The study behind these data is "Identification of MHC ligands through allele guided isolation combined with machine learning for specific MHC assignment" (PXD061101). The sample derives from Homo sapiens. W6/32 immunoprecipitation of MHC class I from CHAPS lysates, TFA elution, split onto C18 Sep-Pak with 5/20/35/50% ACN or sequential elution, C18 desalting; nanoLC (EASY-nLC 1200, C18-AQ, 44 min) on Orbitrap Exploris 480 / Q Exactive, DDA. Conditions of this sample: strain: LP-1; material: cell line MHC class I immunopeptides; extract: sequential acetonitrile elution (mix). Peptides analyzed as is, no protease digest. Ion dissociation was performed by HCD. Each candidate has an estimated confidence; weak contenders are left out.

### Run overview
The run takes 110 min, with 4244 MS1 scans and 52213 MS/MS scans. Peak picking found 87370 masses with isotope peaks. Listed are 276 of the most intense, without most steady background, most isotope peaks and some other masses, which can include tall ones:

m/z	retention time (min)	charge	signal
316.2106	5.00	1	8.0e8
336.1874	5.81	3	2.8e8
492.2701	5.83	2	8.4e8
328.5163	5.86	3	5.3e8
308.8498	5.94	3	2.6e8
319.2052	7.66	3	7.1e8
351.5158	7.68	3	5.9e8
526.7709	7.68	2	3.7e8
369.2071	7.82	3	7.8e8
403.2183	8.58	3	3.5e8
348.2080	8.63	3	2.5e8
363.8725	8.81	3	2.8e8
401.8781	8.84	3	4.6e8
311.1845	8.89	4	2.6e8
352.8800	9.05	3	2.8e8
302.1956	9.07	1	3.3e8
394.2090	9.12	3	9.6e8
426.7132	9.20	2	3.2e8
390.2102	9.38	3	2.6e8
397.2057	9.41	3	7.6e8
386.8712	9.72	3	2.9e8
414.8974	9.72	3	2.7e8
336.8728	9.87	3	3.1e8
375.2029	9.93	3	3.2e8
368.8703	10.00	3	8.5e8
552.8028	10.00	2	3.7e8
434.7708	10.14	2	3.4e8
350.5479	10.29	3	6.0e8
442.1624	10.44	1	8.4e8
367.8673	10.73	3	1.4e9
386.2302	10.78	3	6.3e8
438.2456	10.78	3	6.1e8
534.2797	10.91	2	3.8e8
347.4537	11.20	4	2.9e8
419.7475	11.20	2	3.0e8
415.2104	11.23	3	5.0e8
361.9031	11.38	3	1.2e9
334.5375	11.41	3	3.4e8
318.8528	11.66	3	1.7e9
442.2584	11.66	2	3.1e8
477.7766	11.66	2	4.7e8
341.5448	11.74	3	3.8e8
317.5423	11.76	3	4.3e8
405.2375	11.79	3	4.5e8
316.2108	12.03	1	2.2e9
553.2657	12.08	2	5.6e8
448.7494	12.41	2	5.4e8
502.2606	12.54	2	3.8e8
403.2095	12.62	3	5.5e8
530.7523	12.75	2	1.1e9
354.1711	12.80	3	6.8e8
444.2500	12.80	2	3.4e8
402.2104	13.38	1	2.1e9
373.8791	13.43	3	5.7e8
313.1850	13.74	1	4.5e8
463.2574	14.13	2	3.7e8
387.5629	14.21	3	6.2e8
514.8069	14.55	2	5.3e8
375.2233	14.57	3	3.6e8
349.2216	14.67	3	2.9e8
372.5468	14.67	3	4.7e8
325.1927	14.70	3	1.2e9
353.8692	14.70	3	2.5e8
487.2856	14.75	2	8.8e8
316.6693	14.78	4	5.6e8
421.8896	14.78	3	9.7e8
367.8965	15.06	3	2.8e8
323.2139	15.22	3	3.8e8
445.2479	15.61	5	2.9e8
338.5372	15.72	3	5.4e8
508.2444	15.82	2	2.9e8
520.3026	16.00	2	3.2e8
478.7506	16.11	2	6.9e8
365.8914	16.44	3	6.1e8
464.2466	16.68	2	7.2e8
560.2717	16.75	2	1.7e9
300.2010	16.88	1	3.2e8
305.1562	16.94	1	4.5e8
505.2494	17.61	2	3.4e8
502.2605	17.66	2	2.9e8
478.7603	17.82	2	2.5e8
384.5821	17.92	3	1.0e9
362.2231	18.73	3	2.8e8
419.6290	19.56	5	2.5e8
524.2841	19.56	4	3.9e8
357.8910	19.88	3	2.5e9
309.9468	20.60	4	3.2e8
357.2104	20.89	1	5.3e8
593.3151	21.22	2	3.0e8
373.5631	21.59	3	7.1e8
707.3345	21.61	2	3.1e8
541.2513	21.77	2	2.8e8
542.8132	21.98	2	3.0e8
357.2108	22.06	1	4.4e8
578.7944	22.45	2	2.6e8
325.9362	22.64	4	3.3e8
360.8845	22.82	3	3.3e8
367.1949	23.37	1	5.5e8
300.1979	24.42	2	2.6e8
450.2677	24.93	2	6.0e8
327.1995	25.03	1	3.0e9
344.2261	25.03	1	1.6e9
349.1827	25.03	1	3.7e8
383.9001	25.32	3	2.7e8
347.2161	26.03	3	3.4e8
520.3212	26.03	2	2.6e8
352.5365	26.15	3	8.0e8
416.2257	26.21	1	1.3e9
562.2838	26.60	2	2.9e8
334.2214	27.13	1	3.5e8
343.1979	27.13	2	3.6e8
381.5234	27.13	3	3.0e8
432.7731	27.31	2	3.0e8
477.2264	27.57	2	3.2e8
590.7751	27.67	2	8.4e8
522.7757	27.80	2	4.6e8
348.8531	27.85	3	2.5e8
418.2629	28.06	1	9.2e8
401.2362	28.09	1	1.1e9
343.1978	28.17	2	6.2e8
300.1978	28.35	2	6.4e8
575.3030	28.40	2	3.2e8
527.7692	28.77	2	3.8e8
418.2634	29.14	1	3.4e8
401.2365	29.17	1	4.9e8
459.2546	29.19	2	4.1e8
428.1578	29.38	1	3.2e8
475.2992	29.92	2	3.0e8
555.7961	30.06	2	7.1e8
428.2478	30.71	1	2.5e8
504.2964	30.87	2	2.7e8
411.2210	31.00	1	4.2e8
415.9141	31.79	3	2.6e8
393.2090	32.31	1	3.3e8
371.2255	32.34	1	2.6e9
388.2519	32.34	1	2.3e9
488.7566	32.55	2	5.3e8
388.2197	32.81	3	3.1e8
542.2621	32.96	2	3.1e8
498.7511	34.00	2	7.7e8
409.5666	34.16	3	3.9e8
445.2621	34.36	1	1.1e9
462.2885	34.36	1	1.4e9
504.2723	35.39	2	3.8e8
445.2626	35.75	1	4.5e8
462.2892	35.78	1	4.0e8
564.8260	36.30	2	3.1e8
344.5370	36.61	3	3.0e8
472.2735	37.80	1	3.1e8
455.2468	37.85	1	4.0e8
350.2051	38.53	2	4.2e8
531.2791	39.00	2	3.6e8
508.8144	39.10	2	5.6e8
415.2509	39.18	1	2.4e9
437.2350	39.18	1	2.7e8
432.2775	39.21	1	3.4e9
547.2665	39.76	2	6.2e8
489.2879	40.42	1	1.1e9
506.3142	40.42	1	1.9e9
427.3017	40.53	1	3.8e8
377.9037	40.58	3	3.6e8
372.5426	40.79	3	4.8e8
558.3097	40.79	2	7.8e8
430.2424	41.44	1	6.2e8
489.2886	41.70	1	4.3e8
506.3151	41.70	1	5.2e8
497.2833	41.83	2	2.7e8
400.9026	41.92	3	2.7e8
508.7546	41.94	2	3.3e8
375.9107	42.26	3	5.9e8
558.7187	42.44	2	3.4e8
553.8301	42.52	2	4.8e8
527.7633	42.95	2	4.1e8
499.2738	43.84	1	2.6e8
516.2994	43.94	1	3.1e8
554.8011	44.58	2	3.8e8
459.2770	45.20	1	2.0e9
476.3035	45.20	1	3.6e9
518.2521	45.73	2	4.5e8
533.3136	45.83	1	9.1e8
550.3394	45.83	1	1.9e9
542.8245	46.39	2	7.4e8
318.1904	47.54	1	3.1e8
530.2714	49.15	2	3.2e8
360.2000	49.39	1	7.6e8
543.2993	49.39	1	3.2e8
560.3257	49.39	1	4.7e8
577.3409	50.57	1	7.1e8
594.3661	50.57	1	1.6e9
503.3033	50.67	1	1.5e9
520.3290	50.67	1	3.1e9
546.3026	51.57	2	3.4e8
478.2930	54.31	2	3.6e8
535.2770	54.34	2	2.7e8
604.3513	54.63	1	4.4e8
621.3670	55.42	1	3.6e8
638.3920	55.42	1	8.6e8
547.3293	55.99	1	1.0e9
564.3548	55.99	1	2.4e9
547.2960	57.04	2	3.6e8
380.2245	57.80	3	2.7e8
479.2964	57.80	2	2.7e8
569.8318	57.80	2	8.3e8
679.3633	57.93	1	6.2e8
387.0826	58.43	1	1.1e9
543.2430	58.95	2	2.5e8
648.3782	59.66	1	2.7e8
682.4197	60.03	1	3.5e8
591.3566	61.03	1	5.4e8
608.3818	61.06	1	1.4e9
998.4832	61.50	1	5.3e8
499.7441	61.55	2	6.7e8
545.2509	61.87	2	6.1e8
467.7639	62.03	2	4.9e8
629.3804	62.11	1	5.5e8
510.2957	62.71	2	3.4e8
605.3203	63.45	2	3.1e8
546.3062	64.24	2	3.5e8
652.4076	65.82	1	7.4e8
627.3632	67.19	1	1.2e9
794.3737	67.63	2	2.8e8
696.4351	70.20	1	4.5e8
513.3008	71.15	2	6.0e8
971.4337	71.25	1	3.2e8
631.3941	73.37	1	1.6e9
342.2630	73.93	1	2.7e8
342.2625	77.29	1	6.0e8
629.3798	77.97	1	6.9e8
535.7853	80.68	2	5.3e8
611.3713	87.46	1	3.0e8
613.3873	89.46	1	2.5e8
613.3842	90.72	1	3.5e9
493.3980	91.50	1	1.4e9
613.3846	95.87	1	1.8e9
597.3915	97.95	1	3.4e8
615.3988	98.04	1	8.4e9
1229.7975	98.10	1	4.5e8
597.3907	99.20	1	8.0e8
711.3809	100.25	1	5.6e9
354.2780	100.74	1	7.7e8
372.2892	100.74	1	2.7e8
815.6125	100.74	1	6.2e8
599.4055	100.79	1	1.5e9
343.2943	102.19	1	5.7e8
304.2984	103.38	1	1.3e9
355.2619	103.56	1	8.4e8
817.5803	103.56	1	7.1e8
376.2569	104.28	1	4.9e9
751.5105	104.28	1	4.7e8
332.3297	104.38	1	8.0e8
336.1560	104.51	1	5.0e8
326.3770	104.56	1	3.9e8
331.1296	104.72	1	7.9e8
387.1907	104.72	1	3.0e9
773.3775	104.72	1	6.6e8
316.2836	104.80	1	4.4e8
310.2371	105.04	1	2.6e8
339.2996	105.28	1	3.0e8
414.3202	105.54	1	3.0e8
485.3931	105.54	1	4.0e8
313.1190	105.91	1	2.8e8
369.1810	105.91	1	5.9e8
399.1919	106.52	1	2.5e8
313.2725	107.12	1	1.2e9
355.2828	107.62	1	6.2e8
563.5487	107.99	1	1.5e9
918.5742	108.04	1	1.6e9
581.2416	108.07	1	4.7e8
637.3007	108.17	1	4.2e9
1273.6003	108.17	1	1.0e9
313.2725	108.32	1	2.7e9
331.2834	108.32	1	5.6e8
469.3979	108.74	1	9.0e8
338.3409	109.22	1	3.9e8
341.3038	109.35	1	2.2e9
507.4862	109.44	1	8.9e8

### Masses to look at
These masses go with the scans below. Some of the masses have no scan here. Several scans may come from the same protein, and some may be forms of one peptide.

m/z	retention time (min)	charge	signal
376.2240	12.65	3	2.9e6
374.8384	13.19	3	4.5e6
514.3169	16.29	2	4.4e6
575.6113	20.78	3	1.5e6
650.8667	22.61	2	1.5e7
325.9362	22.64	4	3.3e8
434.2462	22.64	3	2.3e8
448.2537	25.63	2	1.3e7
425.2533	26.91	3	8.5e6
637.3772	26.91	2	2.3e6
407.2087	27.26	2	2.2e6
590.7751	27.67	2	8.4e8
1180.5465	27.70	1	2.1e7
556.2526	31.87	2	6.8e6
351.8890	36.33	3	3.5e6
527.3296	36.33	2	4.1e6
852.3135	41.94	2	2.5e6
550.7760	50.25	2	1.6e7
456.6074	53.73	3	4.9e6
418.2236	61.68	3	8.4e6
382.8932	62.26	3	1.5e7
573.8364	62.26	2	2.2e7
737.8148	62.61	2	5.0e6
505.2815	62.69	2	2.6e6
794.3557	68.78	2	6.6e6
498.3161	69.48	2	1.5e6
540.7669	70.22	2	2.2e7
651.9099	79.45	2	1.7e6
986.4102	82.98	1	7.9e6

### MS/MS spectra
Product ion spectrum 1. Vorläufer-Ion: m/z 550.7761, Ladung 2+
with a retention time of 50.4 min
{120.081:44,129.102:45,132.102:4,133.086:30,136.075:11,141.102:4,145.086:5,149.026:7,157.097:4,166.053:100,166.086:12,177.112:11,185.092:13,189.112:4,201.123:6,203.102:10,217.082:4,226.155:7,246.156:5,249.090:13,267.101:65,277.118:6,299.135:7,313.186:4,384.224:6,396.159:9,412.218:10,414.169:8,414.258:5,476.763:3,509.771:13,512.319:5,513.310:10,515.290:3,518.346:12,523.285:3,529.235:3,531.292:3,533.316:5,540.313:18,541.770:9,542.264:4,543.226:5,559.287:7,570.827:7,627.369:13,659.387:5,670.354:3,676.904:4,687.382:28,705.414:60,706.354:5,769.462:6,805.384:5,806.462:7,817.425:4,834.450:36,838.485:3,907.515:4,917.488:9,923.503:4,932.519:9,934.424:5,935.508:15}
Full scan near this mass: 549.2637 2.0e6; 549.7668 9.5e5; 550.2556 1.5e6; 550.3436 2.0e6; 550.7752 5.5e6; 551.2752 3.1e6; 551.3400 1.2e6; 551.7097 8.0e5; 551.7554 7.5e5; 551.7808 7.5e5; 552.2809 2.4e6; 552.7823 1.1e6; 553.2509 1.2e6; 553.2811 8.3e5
Interpreted peaks: 166.053 y(1), 267.101 y(2), 414.169 y(3), 226.155 b(2), 313.186 b(3), 540.313 b(5), 687.382 b(6), 834.450 b(7), 203.102 y(2)-CH4SO, 249.090 y(2)-H2O, 396.159 y(3)-H2O, 543.226 y(4)-H2O, 523.285 b(5)-NH3, 670.354 b(6)-NH3, 817.425 b(7)-NH3, 917.488 b(8)-H2O, 512.319 a(5), 659.387 a(6), 541.770 parent-H2O 2+, 542.264 parent-NH3 2+, 157.097 int. PS-CO, 185.092 int. PS, 299.135 int. PSN, 412.218 int. PSNI, 559.287 int. PSNIF, 706.354 int. PSNIFF, 120.081 immonium F
Likeliest peptide: KPSNIFFTM(+15.99) - near certain
Protein: Eukaryotic translation initiation factor 2-alpha kinase 3 (EIF2AK3, Q9NZJ5)

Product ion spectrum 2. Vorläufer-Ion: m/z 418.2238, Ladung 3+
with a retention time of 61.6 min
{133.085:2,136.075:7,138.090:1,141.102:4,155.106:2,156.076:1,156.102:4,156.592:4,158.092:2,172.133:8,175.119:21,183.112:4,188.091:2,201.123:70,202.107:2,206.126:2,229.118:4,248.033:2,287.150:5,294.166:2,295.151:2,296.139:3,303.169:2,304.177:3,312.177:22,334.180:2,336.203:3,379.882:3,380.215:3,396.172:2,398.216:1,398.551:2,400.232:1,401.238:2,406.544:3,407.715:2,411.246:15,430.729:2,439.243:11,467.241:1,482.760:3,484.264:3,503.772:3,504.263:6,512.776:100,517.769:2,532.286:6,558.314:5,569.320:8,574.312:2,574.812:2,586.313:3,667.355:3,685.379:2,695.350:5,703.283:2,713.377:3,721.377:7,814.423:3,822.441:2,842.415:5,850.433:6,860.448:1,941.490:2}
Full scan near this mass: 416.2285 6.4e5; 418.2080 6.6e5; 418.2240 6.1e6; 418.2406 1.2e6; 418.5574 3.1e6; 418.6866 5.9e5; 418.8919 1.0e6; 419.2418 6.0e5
Interpreted peaks: 175.119 y(1), 312.177 y(2), 156.592 y(2) 2+, 411.246 y(3), 206.126 y(3) 2+, 558.314 y(4), 721.377 y(5), 439.243 y(6) 2+, 512.776 y(7) 2+, 569.320 y(8) 2+, 379.882 y(8) 3+, 229.118 b(2), 532.286 b(4), 695.350 b(5), 842.415 b(6), 941.490 b(7), 158.092 y(1)-NH3, 294.166 y(2)-H2O, 295.151 y(2)-NH3, 860.448 y(6)-NH3, 430.729 y(6)-NH3 2+, 504.263 y(7)-NH3 2+, 201.123 a(2), 667.355 a(5), 814.423 a(6), 304.177 int. FR, 467.241 int. FRY, 136.075 immonium Y, 380.215 y(8) 3+ iso1
Likeliest peptide: DLFRYFVHR - near certain
Protein: Magnesium-dependent phosphatase 1 (MDP1, Q86V88)

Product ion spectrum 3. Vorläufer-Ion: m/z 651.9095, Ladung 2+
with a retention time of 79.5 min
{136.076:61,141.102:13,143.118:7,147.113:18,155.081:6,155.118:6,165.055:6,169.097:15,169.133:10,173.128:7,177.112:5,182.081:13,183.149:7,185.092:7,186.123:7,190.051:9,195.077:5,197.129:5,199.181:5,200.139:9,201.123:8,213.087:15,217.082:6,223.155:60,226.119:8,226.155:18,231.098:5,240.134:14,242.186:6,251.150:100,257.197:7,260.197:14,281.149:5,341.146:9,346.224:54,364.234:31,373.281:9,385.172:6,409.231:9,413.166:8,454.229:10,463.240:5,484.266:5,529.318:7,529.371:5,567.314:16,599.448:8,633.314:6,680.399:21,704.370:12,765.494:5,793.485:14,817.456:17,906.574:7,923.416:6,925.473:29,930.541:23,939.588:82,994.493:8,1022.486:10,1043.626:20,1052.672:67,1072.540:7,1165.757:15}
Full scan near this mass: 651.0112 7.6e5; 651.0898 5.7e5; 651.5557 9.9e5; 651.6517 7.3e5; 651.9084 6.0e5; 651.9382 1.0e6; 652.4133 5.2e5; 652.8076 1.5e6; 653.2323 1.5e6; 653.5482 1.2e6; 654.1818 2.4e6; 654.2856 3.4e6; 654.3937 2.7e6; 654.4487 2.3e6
Interpreted peaks: 147.113 y(1), 260.197 y(2), 373.281 y(3), 599.448 y(5), 939.588 y(8), 1052.672 y(9), 1165.757 y(10), 251.150 b(2), 364.234 b(3), 704.370 b(6), 817.456 b(7), 409.231 b(7) 2+, 930.541 b(8), 1043.626 b(9), 242.186 y(2)-H2O, 346.224 b(3)-H2O, 223.155 a(2), 226.119 int. PQ, 341.146 int. PQD, 454.229 int. LPQD, 567.314 int. PQDLL, 680.399 int. PQDLLL
Likeliest peptide: HLLPQDLLLLK - near certain
Protein: Glycerol-3-phosphate acyltransferase 2, mitochondrial (GPAT2, Q6NUI2)

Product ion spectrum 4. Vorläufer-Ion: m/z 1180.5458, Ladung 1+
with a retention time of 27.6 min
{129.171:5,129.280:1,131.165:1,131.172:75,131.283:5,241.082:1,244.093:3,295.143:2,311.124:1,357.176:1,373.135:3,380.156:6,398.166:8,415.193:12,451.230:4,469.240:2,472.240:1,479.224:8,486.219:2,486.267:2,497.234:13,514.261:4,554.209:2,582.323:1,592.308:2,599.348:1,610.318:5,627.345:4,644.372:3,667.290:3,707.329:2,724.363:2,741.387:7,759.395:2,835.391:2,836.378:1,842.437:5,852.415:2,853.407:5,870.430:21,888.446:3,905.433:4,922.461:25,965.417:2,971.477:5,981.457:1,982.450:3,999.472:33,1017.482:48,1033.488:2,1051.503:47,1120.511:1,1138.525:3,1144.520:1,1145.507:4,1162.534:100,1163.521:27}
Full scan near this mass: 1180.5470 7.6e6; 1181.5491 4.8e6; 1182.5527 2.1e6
Interpreted peaks: 311.124 y(2), 554.209 y(4), 667.290 y(5), 922.461 y(7), 1051.503 y(8), 415.193 b(3), 514.261 b(4), 627.345 b(5), 741.387 b(6), 870.430 b(7), 999.472 b(8), 905.433 y(7)-NH3, 1033.488 y(8)-H2O, 497.234 b(4)-NH3, 610.318 b(5)-NH3, 724.363 b(6)-NH3, 852.415 b(7)-H2O, 853.407 b(7)-NH3, 981.457 b(8)-H2O, 982.450 b(8)-NH3, 486.267 a(4), 599.348 a(5), 842.437 a(7), 971.477 a(8), 1162.534 parent-H2O, 1163.521 parent-NH3, 244.093 int. NE, 357.176 int. INE, 373.135 int. NEE, 486.219 int. INEE
Likeliest peptide: EERVINEEY - near certain
Protein: Histone-binding protein RBBP4 (RBBP4, Q09028) (or a close relative)

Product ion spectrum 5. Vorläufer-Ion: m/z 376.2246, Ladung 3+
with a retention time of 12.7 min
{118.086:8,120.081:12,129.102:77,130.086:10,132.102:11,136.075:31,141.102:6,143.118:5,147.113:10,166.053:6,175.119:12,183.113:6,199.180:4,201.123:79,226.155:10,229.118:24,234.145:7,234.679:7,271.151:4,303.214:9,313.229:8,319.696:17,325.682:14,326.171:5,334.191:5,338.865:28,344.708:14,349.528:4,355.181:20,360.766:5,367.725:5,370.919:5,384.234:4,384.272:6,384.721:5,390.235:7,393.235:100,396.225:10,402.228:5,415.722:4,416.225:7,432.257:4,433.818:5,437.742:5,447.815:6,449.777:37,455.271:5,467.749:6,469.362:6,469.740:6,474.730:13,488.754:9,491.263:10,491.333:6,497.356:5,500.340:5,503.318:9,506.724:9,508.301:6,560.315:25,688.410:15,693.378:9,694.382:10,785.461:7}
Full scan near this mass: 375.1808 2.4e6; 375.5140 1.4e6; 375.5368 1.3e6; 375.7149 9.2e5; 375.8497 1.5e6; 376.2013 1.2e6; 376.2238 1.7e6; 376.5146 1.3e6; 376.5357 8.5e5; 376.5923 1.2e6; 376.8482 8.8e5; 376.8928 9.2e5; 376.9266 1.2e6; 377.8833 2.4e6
Interpreted peaks: 175.119 y(1), 303.214 y(2), 432.257 y(3), 560.315 y(4), 688.410 y(5), 344.708 y(5) 2+, 785.461 y(6), 393.235 y(6) 2+, 449.777 y(7) 2+, 229.118 b(2), 384.721 y(6)-NH3 2+, 201.123 a(2), 226.155 int. PK
Likeliest peptide: DLLPKQEKR - near certain
Protein: Homocysteine-responsive endoplasmic reticulum-resident ubiquitin-like domain member 1 protein (HERPUD1, Q15011)

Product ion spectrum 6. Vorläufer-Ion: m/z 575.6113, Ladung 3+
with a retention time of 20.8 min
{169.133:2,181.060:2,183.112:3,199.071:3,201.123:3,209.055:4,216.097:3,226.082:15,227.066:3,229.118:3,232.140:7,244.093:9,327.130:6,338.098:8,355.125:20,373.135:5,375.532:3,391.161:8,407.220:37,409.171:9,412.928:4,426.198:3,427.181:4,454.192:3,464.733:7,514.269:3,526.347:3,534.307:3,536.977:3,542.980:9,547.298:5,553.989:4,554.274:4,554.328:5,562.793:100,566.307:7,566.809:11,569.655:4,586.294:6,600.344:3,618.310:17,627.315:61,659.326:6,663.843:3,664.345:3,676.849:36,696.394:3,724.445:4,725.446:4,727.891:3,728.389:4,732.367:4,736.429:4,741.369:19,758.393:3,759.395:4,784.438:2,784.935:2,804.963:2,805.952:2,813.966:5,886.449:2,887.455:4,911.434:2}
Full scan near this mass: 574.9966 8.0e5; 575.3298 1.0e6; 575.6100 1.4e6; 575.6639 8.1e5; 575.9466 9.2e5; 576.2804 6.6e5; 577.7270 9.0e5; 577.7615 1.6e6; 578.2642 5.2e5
Interpreted peaks: 232.140 y(2), 586.294 y(6), 407.220 y(8) 2+, 464.733 y(9) 2+, 514.269 y(10) 2+, 562.793 y(11) 2+, 627.315 y(12) 2+, 676.849 y(13) 2+, 741.369 y(14) 2+, 244.093 b(2), 373.135 b(3), 911.434 y(9)-NH3, 554.274 y(11)-NH3 2+, 618.310 y(12)-H2O 2+, 732.367 y(14)-H2O 2+, 226.082 b(2)-H2O, 227.066 b(2)-NH3, 355.125 b(3)-H2O, 454.192 b(4)-H2O, 216.097 a(2), 201.123 int. EV-CO, 229.118 int. EV
Likeliest peptide: ENEVEPVDARPAADRG - near certain
Protein: Amyloid-beta precursor protein (APP, P05067)

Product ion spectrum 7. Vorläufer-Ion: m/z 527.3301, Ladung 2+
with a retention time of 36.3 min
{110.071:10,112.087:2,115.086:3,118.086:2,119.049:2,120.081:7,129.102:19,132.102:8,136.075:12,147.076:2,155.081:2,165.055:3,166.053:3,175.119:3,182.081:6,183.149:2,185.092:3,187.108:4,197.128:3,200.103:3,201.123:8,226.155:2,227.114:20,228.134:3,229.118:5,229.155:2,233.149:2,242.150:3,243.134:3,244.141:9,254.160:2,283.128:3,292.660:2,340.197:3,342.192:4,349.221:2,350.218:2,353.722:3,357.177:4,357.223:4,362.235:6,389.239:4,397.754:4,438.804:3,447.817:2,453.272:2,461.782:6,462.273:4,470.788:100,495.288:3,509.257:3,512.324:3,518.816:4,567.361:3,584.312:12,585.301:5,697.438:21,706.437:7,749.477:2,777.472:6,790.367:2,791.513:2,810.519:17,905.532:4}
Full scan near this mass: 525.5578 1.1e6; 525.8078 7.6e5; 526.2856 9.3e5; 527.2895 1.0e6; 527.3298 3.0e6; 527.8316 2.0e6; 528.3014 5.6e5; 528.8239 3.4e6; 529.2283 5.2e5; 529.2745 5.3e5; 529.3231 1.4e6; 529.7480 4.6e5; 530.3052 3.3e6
Interpreted peaks: 132.102 y(1), 697.438 y(6), 349.221 y(6) 2+, 810.519 y(7), 244.141 b(2), 357.223 b(3), 567.361 b(5), 362.235 b(6) 2+, 397.754 b(7) 2+, 461.782 b(8) 2+, 242.150 y(2)-H2O, 243.134 y(2)-NH3, 227.114 b(2)-NH3, 340.197 b(3)-NH3, 706.437 b(6)-NH3, 353.722 b(6)-NH3 2+, 777.472 b(7)-NH3, 389.239 b(7)-NH3 2+, 905.532 b(8)-NH3, 453.272 b(8)-NH3 2+, 518.816 parent-NH3 2+, 112.087 immonium R-NH3
Likeliest peptide: SRLPLRAQI - near certain
Protein: Kinesin-like protein KIF11 (KIF11, P52732)

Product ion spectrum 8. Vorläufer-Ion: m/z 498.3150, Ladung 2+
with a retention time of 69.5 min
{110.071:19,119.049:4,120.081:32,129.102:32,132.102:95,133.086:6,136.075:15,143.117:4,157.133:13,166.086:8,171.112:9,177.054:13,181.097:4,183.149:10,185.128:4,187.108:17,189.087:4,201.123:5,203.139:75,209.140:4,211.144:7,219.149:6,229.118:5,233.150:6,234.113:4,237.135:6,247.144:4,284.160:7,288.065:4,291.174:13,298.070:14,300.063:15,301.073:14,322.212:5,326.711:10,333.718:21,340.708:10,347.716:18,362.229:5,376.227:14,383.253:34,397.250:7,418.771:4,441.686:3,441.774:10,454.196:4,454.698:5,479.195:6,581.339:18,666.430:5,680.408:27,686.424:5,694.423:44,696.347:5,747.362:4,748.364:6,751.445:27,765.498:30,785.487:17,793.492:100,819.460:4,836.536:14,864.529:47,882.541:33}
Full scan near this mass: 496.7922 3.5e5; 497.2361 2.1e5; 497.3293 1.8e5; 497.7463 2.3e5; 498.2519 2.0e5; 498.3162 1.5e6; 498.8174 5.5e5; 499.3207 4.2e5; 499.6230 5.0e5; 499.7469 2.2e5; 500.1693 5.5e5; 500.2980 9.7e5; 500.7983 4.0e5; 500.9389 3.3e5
Interpreted peaks: 132.102 y(1), 203.139 y(2), 686.424 y(6), 785.487 y(7), 882.541 y(8), 441.774 y(8) 2+, 211.144 b(2), 581.339 b(5), 291.174 b(5) 2+, 694.423 b(6), 347.716 b(6) 2+, 793.492 b(7), 397.250 b(7) 2+, 864.529 b(8), 185.128 y(2)-H2O, 183.149 a(2), 666.430 a(6), 765.498 a(7), 836.536 a(8), 143.117 int. VA-CO, 171.112 int. VA, 201.123 int. DL-CO, 229.118 int. DL, 680.408 int. PVRDLV
Likeliest peptide: LPVRDLVAL - near certain
Protein: F-box only protein 24 (FBXO24, O75426)

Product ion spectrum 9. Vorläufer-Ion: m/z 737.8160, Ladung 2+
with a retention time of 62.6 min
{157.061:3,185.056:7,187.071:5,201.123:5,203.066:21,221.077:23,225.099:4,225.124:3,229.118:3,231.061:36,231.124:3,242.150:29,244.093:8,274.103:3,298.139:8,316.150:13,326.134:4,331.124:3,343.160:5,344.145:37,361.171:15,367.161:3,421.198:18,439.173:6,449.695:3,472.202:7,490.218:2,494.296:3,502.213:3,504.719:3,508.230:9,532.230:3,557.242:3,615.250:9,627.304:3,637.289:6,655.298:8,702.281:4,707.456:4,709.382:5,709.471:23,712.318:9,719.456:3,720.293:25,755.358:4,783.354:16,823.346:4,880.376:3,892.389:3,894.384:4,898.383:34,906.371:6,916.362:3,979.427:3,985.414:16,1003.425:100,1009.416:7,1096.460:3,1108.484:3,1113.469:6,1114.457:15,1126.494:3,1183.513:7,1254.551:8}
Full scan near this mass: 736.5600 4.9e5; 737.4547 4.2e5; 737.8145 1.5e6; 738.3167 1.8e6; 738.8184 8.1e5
Interpreted peaks: 221.077 y(2), 720.293 y(7), 906.371 y(8), 1003.425 y(9), 502.213 y(9) 2+, 231.061 b(2), 344.145 b(3), 472.202 b(4), 892.389 b(7), 979.427 b(8), 490.218 b(8) 2+, 1126.494 b(9), 1183.513 b(10), 1254.551 b(11), 274.103 y(3)-H2O, 331.124 y(4)-H2O, 702.281 y(7)-H2O, 985.414 y(9)-H2O, 1113.469 y(10)-H2O, 1114.457 y(10)-NH3, 557.242 y(10)-H2O 2+, 326.134 b(3)-H2O, 1108.484 b(9)-H2O, 203.066 a(2), 316.150 a(3), 187.071 int. AD, 201.123 int. DL-CO, 225.099 int. HS, 229.118 int. DL, 242.150 int. LQ, 244.093 int. GAD, 421.198 int. PWH, 508.230 int. PWHS, 655.298 int. PWHSF, 712.318 int. PWHSFG
Likeliest peptide: DDLQPWHSFGADS - near certain
Protein: Amyloid-beta precursor protein (APP, P05067)

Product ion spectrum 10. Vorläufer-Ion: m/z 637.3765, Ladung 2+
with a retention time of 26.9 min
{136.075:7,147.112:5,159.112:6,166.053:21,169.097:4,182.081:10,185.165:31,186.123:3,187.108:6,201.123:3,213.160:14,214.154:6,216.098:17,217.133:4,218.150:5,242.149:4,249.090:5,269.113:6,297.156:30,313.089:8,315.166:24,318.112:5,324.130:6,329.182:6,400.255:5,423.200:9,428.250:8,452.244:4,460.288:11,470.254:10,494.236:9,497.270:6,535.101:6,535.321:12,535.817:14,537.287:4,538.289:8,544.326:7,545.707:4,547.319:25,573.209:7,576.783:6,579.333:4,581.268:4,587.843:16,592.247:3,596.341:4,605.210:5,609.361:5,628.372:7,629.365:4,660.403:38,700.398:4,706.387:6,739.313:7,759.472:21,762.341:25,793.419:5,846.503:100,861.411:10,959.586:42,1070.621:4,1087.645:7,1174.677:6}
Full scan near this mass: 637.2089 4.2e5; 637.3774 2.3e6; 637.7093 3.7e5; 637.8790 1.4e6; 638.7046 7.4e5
Interpreted peaks: 147.112 y(1), 218.150 y(2), 460.288 y(5), 547.319 y(6), 660.403 y(7), 759.472 y(8), 846.503 y(9), 959.586 y(10), 1087.645 y(11), 544.326 y(11) 2+, 1174.677 y(12), 587.843 y(12) 2+, 187.108 b(2), 315.166 b(3), 428.250 b(4), 201.123 y(2)-NH3, 1070.621 y(11)-NH3, 535.321 y(11)-H2O 2+, 535.817 y(11)-NH3 2+, 579.333 y(12)-NH3 2+, 169.097 b(2)-H2O, 297.156 b(3)-H2O, 497.270 b(5)-H2O, 596.341 b(6)-H2O, 159.112 a(2), 400.255 a(4), 628.372 parent-H2O 2+, 185.165 int. VL-CO, 186.123 int. GK, 213.160 int. VL, 214.154 int. QI-CO, 216.098 int. SQ, 242.149 int. QI, 329.182 int. SQI
Likeliest peptide: VSQISVLSGGKAK - near certain
Protein: Actin-related protein 2/3 complex subunit 1B (ARPC1B, O15143)

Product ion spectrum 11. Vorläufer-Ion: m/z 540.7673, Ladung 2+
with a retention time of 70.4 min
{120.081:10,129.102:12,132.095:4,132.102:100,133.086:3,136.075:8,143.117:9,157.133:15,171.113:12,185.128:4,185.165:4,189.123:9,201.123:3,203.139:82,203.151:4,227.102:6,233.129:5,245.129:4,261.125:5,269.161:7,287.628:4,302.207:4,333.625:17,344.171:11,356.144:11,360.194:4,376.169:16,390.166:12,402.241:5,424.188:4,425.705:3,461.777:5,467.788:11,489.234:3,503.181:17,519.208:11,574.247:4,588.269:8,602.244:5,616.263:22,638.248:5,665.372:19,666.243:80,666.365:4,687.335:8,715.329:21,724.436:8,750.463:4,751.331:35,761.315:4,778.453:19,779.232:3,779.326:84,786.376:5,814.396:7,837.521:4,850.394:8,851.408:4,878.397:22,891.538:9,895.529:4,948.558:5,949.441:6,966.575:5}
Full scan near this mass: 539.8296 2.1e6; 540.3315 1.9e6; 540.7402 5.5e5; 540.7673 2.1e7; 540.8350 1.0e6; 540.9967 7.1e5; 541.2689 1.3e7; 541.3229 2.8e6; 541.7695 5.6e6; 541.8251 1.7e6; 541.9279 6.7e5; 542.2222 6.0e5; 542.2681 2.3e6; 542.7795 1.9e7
Interpreted peaks: 132.102 y(1), 203.139 y(2), 302.207 y(3), 261.125 b(2), 390.166 b(3), 519.208 b(4), 666.243 b(5), 779.326 b(6), 878.397 b(7), 949.441 b(8), 185.128 y(2)-H2O, 602.244 b(5)-CH4SO, 715.329 b(6)-CH4SO, 761.315 b(6)-H2O, 814.396 b(7)-CH4SO, 233.129 a(2), 638.248 a(5), 751.331 a(6), 143.117 int. VA-CO, 171.113 int. VA, 227.102 int. PE, 356.144 int. PEE, 360.194 int. M(+15.99)IV, 489.234 int. EM(+15.99)IV, 503.181 int. PEEM(+15.99), 616.263 int. PEEM(+15.99)I, 136.075 immonium Y
Likeliest peptide: YPEEM(+15.99)IVAL - near certain
Protein: Regulation of nuclear pre-mRNA domain-containing protein 2 (RPRD2, Q5VT52)

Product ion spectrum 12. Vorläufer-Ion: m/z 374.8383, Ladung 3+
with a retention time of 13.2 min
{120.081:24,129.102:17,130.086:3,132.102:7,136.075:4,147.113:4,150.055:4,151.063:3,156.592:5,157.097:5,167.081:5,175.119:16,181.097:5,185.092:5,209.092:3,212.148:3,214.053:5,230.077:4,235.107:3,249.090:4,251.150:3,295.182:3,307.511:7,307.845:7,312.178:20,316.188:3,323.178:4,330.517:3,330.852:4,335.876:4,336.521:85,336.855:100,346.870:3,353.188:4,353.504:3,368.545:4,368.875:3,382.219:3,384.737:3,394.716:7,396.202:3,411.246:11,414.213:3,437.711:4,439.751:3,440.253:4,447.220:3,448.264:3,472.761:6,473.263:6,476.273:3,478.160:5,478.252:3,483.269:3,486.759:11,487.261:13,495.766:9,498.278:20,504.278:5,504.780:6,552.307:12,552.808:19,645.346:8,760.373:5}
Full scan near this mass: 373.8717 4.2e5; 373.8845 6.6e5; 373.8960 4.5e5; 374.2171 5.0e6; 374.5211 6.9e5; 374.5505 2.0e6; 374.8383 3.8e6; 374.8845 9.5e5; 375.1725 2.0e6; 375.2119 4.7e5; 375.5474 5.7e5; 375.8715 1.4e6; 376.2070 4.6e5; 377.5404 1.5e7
Interpreted peaks: 175.119 y(1), 312.178 y(2), 156.592 y(2) 2+, 411.246 y(3), 498.278 y(4), 645.346 y(5), 323.178 y(5) 2+, 760.373 y(6), 437.711 y(7) 2+, 249.090 b(2), 478.160 b(4), 185.092 b(2)-CH4SO, 353.504 parent-CH4SO 3+, 120.081 immonium F
Likeliest peptide: TM(+15.99)NDFSVHR - near certain
Protein: Beta-adrenergic receptor kinase 1 (GRK2, P25098)

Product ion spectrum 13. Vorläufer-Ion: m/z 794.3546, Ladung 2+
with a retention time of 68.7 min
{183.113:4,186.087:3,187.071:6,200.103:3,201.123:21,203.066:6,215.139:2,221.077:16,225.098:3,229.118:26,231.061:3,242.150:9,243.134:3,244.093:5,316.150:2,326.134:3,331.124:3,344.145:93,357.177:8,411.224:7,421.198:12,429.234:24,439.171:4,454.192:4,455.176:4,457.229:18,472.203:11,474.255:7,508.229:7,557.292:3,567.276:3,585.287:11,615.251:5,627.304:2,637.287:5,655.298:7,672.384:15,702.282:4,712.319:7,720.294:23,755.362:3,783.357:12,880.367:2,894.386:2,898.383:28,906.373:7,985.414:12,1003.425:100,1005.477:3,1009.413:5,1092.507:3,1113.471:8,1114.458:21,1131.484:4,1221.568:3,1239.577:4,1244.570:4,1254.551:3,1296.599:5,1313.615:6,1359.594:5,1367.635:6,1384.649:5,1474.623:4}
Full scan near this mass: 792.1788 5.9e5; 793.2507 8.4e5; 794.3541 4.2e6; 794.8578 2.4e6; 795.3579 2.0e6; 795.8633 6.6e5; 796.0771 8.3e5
Relative to scan 9, this peptide measures about 113.08 Da heavier. The peaks in common include that scan's y(2), y(7), y(8) and y(9). Moved by the same mass: scan 9's b(2) to 344.145 (b(3) here), b(3) to 457.229 (b(4) here), b(4) to 585.287 (b(5) here), b(7) to 1005.477 (b(8) here), b(8) to 1092.507 (b(9) here).
Interpreted peaks: 221.077 y(2), 720.294 y(7), 906.373 y(8), 1003.425 y(9), 1131.484 y(10), 1244.570 y(11), 1359.594 y(12), 1474.623 y(13), 229.118 b(2), 344.145 b(3), 457.229 b(4), 585.287 b(5), 1005.477 b(8), 1092.507 b(9), 1239.577 b(10), 1296.599 b(11), 1367.635 b(12), 203.066 y(2)-H2O, 331.124 y(4)-H2O, 702.282 y(7)-H2O, 985.414 y(9)-H2O, 1113.471 y(10)-H2O, 1114.458 y(10)-NH3, 326.134 b(3)-H2O, 567.276 b(5)-H2O, 1221.568 b(10)-H2O, 201.123 a(2), 316.150 a(3), 429.234 a(4), 557.292 a(5), 187.071 int. AD, 225.098 int. HS, 231.061 int. DD, 242.150 int. LQ, 244.093 int. GAD, 357.177 int. DLQ, 421.198 int. PWH, 472.203 int. DDLQ, 508.229 int. PWHS, 655.298 int. PWHSF, 712.319 int. PWHSFG
Likeliest peptide: LDDLQPWHSFGADS - near certain
Protein: Amyloid-beta precursor protein (APP, P05067)

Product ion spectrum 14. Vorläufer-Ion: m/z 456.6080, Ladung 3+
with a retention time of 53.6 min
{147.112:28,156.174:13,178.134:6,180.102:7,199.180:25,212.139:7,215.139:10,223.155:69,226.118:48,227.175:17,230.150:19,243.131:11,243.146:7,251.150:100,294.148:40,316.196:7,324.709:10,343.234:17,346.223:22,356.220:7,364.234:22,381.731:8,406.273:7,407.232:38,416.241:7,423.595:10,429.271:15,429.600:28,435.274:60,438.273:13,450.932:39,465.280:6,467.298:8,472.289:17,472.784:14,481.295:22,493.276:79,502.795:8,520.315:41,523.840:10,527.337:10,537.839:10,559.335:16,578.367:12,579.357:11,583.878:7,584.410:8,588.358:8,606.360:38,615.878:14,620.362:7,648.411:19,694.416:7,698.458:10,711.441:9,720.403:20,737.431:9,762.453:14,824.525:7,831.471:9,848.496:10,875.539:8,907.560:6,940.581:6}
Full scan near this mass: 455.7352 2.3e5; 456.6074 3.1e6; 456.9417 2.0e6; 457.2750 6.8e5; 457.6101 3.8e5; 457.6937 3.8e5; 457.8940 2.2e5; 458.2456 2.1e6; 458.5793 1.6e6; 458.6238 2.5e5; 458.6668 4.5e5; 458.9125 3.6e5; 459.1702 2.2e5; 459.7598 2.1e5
Interpreted peaks: 147.112 y(1), 294.148 y(2), 407.232 y(3), 520.315 y(4), 648.411 y(5), 324.709 y(5) 2+, 762.453 y(6), 381.731 y(6) 2+, 875.539 y(7), 438.273 y(7) 2+, 502.795 y(8) 2+, 559.335 y(9) 2+, 615.878 y(10) 2+, 251.150 b(2), 364.234 b(3), 493.276 b(4), 606.360 b(5), 720.403 b(6), 848.496 b(7), 481.295 b(8) 2+, 537.839 b(9) 2+, 230.150 y(2)-CH4SO, 343.234 y(3)-CH4SO, 584.410 y(5)-CH4SO, 316.196 y(5)-NH3 2+, 698.458 y(6)-CH4SO, 406.273 y(7)-CH4SO 2+, 940.581 y(8)-CH4SO, 527.337 y(9)-CH4SO 2+, 583.878 y(10)-CH4SO 2+, 346.223 b(3)-H2O, 831.471 b(7)-NH3, 416.241 b(7)-NH3 2+, 472.289 b(8)-H2O 2+, 472.784 b(8)-NH3 2+, 223.155 a(2), 465.280 a(4), 578.367 a(5), 435.274 parent-CH4SO 3+, 450.932 parent-NH3 3+, 199.180 int. LL-CO, 215.139 int. LE-CO, 227.175 int. LL, 243.131 int. LE, 243.146 int. NK, 356.220 int. LLE
Likeliest peptide: HLLELNKLIM(+15.99)K - near certain
Protein: Centromere protein H (CENPH, Q9H3R5)

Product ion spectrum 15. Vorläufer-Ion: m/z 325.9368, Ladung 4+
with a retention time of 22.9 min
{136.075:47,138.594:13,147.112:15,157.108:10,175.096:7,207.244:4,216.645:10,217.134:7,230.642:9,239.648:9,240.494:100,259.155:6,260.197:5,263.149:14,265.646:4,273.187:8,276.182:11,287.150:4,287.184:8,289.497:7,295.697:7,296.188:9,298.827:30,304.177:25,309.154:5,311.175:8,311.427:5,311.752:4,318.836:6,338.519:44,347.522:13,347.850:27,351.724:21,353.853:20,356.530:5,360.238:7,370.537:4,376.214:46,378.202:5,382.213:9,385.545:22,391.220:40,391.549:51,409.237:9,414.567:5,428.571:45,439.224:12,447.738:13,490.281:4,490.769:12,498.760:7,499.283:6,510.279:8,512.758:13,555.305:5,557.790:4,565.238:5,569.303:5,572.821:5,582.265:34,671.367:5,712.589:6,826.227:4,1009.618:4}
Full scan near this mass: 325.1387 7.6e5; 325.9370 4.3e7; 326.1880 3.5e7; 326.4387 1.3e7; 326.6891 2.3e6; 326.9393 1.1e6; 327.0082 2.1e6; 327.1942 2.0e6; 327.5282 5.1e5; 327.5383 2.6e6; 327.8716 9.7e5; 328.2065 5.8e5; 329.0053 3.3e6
Interpreted peaks: 147.112 y(1), 260.197 y(2), 360.238 y(5) 2+, 240.494 y(5) 3+, 499.283 y(7) 2+, 572.821 y(8) 2+, 382.213 y(8) 3+, 304.177 b(2), 582.265 b(4), 447.738 b(6) 2+, 298.827 b(6) 3+, 347.850 b(7) 3+, 385.545 b(8) 3+, 351.724 y(5)-NH3 2+, 409.237 y(6)-NH3 2+, 490.281 y(7)-H2O 2+, 490.769 y(7)-NH3 2+, 287.150 b(2)-NH3, 565.238 b(4)-NH3, 439.224 b(6)-NH3 2+, 512.758 b(7)-NH3 2+, 569.303 b(8)-NH3 2+, 276.182 a(2), 136.075 immonium Y
Likeliest peptide: RFYDRRFLK - near certain
Protein: NADH dehydrogenase [ubiquinone] 1 beta subcomplex subunit 5, mitochondrial (NDUFB5, O43674)

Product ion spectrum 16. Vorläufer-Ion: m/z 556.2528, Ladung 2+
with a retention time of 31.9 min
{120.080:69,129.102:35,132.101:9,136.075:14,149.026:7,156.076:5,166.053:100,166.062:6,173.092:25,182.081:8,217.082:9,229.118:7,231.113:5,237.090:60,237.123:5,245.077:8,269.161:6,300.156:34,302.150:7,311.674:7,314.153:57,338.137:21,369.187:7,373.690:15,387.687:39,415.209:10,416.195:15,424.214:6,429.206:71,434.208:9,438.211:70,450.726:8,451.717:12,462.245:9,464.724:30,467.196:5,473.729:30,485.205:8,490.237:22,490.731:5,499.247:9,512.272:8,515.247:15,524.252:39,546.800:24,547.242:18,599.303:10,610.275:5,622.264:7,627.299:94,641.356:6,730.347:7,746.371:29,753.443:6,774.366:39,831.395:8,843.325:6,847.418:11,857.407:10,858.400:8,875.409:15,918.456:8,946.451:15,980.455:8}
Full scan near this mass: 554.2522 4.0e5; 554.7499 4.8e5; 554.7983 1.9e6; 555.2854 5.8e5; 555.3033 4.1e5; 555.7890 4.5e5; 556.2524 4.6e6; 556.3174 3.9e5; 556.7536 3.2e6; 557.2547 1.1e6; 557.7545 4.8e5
Interpreted peaks: 166.053 y(1), 237.090 y(2), 338.137 y(3), 485.205 y(4), 622.264 y(5), 490.237 b(4), 627.299 b(5), 314.153 b(5) 2+, 774.366 b(6), 387.687 b(6) 2+, 875.409 b(7), 438.211 b(7) 2+, 946.451 b(8), 473.729 b(8) 2+, 173.092 y(2)-CH4SO, 467.196 y(4)-H2O, 610.275 b(5)-NH3, 857.407 b(7)-H2O, 429.206 b(7)-H2O 2+, 464.724 b(8)-H2O 2+, 462.245 a(4), 599.303 a(5), 746.371 a(6), 847.418 a(7), 918.456 a(8), 524.252 parent-CH4SO 2+, 547.242 parent-H2O 2+, 512.272 int. RAFH, 120.080 immonium F
Likeliest peptide: DRAFHFTAM(+15.99) - near certain
Protein: snRNA-activating protein complex subunit 1 (SNAPC1, Q16533)

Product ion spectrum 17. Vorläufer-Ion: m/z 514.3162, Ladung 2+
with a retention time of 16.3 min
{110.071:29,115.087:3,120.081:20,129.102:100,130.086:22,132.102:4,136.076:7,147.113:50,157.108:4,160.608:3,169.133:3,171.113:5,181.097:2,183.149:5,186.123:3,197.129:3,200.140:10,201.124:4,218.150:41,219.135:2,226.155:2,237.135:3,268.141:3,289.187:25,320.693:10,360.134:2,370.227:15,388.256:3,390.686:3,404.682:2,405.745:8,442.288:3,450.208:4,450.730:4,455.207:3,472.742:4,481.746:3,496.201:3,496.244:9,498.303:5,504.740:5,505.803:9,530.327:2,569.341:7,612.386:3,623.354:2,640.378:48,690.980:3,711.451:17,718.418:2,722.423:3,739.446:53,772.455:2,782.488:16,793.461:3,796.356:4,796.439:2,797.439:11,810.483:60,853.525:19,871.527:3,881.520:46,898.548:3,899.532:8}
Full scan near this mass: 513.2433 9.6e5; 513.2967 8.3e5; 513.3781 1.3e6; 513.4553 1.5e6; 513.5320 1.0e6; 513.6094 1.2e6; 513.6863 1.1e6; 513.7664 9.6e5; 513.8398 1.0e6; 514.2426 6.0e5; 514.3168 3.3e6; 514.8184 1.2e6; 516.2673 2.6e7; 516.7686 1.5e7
Interpreted peaks: 147.113 y(1), 218.150 y(2), 289.187 y(3), 388.256 y(4), 530.327 y(6), 772.455 y(8), 871.527 y(9), 498.303 b(4), 569.341 b(5), 640.378 b(6), 320.693 b(6) 2+, 739.446 b(7), 370.227 b(7) 2+, 810.483 b(8), 405.745 b(8) 2+, 881.520 b(9), 129.102 y(1)-H2O, 130.086 y(1)-NH3, 200.140 y(2)-H2O, 201.124 y(2)-NH3, 623.354 b(6)-NH3, 722.423 b(7)-NH3, 793.461 b(8)-NH3, 612.386 a(6), 711.451 a(7), 782.488 a(8), 853.525 a(9), 505.803 parent-NH3 2+, 171.113 int. AV
Likeliest peptide: RVLEAAVAAK - near certain
Protein: Translation initiation factor eIF2B subunit alpha (EIF2B1, Q14232)

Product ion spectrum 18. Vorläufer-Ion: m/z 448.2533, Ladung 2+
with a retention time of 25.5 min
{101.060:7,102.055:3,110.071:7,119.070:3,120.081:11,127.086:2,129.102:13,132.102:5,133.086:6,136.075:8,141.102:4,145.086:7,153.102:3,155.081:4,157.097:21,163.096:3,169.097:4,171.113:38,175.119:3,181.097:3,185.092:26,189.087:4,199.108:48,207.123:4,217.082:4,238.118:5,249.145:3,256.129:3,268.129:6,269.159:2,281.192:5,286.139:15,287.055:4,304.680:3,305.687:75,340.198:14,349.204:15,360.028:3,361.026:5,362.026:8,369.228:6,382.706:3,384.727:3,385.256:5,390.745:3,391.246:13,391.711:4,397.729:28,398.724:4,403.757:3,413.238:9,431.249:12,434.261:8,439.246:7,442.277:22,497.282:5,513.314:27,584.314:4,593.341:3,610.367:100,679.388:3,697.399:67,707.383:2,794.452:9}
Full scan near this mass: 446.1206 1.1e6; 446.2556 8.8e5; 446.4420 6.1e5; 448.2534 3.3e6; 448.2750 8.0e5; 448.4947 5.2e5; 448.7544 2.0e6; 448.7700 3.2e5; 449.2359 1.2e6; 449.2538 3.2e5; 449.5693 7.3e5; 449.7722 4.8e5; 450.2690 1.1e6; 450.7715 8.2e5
Interpreted peaks: 132.102 y(1), 385.256 y(3), 442.277 y(4), 513.314 y(5), 610.367 y(6), 305.687 y(6) 2+, 697.399 y(7), 349.204 y(7) 2+, 794.452 y(8), 397.729 y(8) 2+, 199.108 b(2), 286.139 b(3), 382.706 b(8) 2+, 593.341 y(6)-NH3, 679.388 y(7)-H2O, 340.198 y(7)-H2O 2+, 181.097 b(2)-H2O, 268.129 b(3)-H2O, 171.113 a(2), 439.246 parent-H2O 2+, 127.086 int. GP-CO, 141.102 int. PA-CO, 155.081 int. GP, 157.097 int. PS-CO, 169.097 int. PA, 185.092 int. PS, 238.118 int. SPA-H2O, 256.129 int. SPA
Likeliest peptide: TPSPAGPRL - near certain
Protein: Glycerol-3-phosphate acyltransferase 2, mitochondrial (GPAT2, Q6NUI2)

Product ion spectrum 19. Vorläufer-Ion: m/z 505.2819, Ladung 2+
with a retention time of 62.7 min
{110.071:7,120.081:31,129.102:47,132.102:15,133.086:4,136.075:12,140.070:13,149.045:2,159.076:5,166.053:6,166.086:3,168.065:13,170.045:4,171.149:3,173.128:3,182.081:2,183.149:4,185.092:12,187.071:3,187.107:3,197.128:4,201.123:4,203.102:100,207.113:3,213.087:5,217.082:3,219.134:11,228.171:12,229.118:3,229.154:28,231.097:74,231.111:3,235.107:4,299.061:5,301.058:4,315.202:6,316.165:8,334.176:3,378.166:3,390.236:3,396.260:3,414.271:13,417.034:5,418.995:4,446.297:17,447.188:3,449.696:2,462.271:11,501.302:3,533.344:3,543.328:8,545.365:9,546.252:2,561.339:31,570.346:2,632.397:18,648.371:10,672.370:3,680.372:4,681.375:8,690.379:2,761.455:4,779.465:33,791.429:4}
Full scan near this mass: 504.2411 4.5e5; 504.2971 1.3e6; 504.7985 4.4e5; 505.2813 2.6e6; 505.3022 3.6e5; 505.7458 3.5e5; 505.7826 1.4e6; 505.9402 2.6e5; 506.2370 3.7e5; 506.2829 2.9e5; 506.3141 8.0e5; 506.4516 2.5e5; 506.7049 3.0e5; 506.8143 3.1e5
Interpreted peaks: 132.102 y(1), 219.134 y(2), 446.297 y(4), 545.365 y(5), 632.397 y(6), 779.465 y(7), 390.236 y(7) 2+, 231.097 b(2), 378.166 b(3), 791.429 b(7), 201.123 y(2)-H2O, 761.455 y(7)-H2O, 213.087 b(2)-H2O, 447.188 b(4)-H2O, 546.252 b(5)-H2O, 203.102 a(2), 187.107 int. SV, 207.113 int. FS-CO, 228.171 int. VK, 235.107 int. FS, 315.202 int. SVK, 316.165 int. FSV-H2O, 334.176 int. FSV, 414.271 int. SVKV, 462.271 int. FSVK, 120.081 immonium F
Likeliest peptide: TEFSVKVSL - near certain
Protein: Kinesin-like protein KIF11 (KIF11, P52732)

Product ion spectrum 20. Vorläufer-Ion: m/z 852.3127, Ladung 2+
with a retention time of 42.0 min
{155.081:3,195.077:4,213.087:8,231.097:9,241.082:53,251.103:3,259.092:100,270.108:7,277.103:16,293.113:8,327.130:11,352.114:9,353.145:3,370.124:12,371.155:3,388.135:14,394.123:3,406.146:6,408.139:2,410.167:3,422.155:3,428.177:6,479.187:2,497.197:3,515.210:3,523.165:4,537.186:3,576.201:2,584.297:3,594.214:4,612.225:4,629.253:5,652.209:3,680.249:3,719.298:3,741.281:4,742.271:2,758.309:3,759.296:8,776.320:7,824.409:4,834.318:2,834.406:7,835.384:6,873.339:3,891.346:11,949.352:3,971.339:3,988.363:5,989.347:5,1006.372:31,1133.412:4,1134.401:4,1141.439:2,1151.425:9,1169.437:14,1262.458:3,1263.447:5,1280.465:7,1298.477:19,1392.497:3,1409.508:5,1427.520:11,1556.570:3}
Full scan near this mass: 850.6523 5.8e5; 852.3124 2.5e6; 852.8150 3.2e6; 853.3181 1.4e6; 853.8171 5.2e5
Interpreted peaks: 277.103 y(2), 406.146 y(3), 155.081 b(2), 327.130 b(4), 428.177 b(5), 515.210 b(6), 629.253 b(7), 776.320 b(8), 891.346 b(9), 1006.372 b(10), 1169.437 b(11), 1298.477 b(12), 1427.520 b(13), 1556.570 b(14), 259.092 y(2)-H2O, 388.135 y(3)-H2O, 410.167 b(5)-H2O, 497.197 b(6)-H2O, 612.225 b(7)-NH3, 758.309 b(8)-H2O, 759.296 b(8)-NH3, 873.339 b(9)-H2O, 988.363 b(10)-H2O, 989.347 b(10)-NH3, 1151.425 b(11)-H2O, 1280.465 b(12)-H2O, 1409.508 b(13)-H2O, 1141.439 a(11), 270.108 int. PGD, 293.113 int. YE, 371.155 int. PGDT, 394.123 int. DDY, 408.139 int. DYE, 422.155 int. YEE, 523.165 int. DDYE, 537.186 int. DYEE
Likeliest peptide: GPGDTSNFDDYEEEE - near certain
Protein: cAMP-dependent protein kinase catalytic subunit alpha (PRKACA, P17612)

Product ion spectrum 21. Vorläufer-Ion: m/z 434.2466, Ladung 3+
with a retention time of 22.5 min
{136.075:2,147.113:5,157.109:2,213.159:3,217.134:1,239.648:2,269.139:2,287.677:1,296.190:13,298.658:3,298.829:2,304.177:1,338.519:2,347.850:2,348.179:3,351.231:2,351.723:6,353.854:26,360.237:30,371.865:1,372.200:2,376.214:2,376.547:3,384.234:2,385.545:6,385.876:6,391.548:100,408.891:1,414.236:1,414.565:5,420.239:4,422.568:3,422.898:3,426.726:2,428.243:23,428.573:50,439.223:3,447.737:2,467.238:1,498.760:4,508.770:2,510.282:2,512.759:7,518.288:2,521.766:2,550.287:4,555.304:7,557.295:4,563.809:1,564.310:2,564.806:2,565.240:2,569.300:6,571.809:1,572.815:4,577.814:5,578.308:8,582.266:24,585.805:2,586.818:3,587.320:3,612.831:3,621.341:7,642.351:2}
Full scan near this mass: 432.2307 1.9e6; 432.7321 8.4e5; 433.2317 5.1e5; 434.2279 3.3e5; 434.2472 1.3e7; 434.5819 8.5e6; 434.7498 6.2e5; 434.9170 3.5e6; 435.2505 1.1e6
Same neutral mass as scan 15, at another charge and at about the same time. Shared peaks include scan 15's b(2), b(4), b(6) 2+, y(1), y(5) 2+ and y(8) 2+.
Interpreted peaks: 147.113 y(1), 360.237 y(5) 2+, 572.815 y(8) 2+, 304.177 b(2), 467.238 b(3), 582.266 b(4), 447.737 b(6) 2+, 577.814 b(8) 2+, 351.723 y(5)-NH3 2+, 563.809 y(8)-H2O 2+, 565.240 b(4)-NH3, 439.223 b(6)-NH3 2+, 512.759 b(7)-NH3 2+, 569.300 b(8)-NH3 2+, 428.243 parent-H2O 3+, 428.573 parent-NH3 3+, 136.075 immonium Y
Likeliest peptide: RFYDRRFLK - near certain
Protein: NADH dehydrogenase [ubiquinone] 1 beta subcomplex subunit 5, mitochondrial (NDUFB5, O43674)

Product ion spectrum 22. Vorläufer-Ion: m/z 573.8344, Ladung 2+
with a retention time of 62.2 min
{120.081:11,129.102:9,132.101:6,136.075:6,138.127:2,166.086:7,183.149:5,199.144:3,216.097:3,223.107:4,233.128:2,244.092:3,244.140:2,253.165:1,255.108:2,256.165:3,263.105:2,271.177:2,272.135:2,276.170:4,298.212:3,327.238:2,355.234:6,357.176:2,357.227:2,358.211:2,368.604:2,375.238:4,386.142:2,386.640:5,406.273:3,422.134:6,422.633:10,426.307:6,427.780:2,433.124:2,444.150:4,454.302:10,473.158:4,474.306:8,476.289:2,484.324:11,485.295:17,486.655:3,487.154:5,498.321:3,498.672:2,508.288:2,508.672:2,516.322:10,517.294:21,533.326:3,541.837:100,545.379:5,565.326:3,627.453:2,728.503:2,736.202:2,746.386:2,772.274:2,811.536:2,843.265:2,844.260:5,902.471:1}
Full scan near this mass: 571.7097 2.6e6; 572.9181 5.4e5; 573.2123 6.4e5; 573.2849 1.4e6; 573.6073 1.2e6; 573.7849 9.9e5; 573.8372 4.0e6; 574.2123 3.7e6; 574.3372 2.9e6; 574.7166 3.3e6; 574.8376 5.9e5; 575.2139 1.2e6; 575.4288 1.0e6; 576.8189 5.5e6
Interpreted peaks: 132.101 y(1), 627.453 y(5), 728.503 y(6), 516.322 y(8) 2+, 272.135 b(2), 746.386 b(6), 508.288 b(8) 2+, 271.177 y(2)-NH3, 811.536 y(7)-CH4SO, 484.324 y(8)-CH4SO 2+, 255.108 b(2)-NH3, 244.140 a(2), 541.837 parent-CH4SO 2+, 565.326 parent-NH3 2+
Likeliest peptide: DRM(+15.99)TLLLRL - very likely
Protein: Centromere protein H (CENPH, Q9H3R5)

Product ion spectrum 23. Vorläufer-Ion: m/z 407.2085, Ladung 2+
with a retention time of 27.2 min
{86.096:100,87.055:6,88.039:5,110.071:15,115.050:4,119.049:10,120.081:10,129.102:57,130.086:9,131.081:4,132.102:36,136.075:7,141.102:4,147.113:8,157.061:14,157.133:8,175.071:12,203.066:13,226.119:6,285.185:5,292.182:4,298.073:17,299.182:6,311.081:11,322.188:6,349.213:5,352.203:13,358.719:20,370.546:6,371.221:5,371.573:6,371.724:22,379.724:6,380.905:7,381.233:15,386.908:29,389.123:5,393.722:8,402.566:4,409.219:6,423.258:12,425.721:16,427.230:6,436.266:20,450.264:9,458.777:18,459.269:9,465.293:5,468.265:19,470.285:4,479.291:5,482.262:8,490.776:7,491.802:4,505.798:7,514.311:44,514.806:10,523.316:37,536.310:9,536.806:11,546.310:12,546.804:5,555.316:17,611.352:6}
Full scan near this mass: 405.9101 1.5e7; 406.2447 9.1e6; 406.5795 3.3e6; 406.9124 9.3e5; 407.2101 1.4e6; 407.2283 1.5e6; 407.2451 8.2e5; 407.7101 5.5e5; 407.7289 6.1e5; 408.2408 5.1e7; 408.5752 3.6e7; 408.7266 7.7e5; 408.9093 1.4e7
Interpreted peaks: 132.102 y(1), 427.230 y(4), 611.352 y(6), 203.066 b(2), 409.219 y(4)-H2O, 175.071 a(2), 322.188 int. ALH, 86.096 immonium L/I, 88.039 immonium D, 110.071 immonium H
Likeliest peptide: SDALHSAL - likely
Protein: BPI fold-containing family B member 4 (BPIFB4, P59827), if the peptide is right

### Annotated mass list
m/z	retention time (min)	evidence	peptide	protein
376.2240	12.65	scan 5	DLLPKQEKR	HERPUD1
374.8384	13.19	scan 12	TM(+15.99)NDFSVHR	GRK2
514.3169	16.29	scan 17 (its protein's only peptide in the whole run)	RVLEAAVAAK	EIF2B1 (rests on one peptide)
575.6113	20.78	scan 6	ENEVEPVDARPAADRG	APP
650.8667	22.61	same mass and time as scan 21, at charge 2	RFYDRRFLK	NDUFB5
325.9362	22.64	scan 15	RFYDRRFLK	NDUFB5
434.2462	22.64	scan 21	RFYDRRFLK	NDUFB5
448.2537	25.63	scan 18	TPSPAGPRL	GPAT2
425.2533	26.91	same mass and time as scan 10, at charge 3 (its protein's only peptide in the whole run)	VSQISVLSGGKAK	ARPC1B (rests on one peptide)
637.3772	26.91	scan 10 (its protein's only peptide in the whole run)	VSQISVLSGGKAK	ARPC1B (rests on one peptide)
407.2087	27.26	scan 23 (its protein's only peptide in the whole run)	SDALHSAL (uncertain)	BPIFB4, if the peptide is right (rests on one peptide)
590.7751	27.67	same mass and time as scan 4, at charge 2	EERVINEEY	RBBP4 (or a close relative)
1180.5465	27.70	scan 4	EERVINEEY	RBBP4 (or a close relative)
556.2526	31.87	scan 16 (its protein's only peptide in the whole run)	DRAFHFTAM(+15.99)	SNAPC1 (rests on one peptide)
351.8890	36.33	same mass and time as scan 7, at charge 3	SRLPLRAQI	KIF11
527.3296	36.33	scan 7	SRLPLRAQI	KIF11
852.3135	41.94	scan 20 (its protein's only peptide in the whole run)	GPGDTSNFDDYEEEE	PRKACA (rests on one peptide)
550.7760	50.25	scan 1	KPSNIFFTM(+15.99)	EIF2AK3
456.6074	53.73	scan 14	HLLELNKLIM(+15.99)K	CENPH
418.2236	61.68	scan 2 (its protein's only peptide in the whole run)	DLFRYFVHR	MDP1 (rests on one peptide)
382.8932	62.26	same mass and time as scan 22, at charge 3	DRM(+15.99)TLLLRL	CENPH
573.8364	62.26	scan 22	DRM(+15.99)TLLLRL	CENPH
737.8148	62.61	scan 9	DDLQPWHSFGADS	APP
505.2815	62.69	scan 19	TEFSVKVSL	KIF11
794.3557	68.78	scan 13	LDDLQPWHSFGADS	APP
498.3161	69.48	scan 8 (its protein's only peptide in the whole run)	LPVRDLVAL	FBXO24 (rests on one peptide)
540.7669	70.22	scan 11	YPEEM(+15.99)IVAL	RPRD2
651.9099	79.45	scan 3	HLLPQDLLLLK	GPAT2
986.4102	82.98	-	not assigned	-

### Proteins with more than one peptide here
- Scans 3 and 18: 2 peptides of Glycerol-3-phosphate acyltransferase 2, mitochondrial (GPAT2, Q6NUI2). These scans cover residues 596-606 and 762-770 of its 795 residues.
- Scans 6, 9 and 13: 3 peptides of Amyloid-beta precursor protein (APP, P05067). These scans cover residues 615-628 and 634-649 of its 770 residues.
- Scans 7 and 19: 2 peptides of Kinesin-like protein KIF11 (KIF11, P52732). These scans cover residues 152-160 and 1046-1054 of its 1056 residues.
- Scans 14 and 22: 2 peptides of Centromere protein H (CENPH, Q9H3R5). These scans cover residues 38-46 and 132-142 of its 247 residues.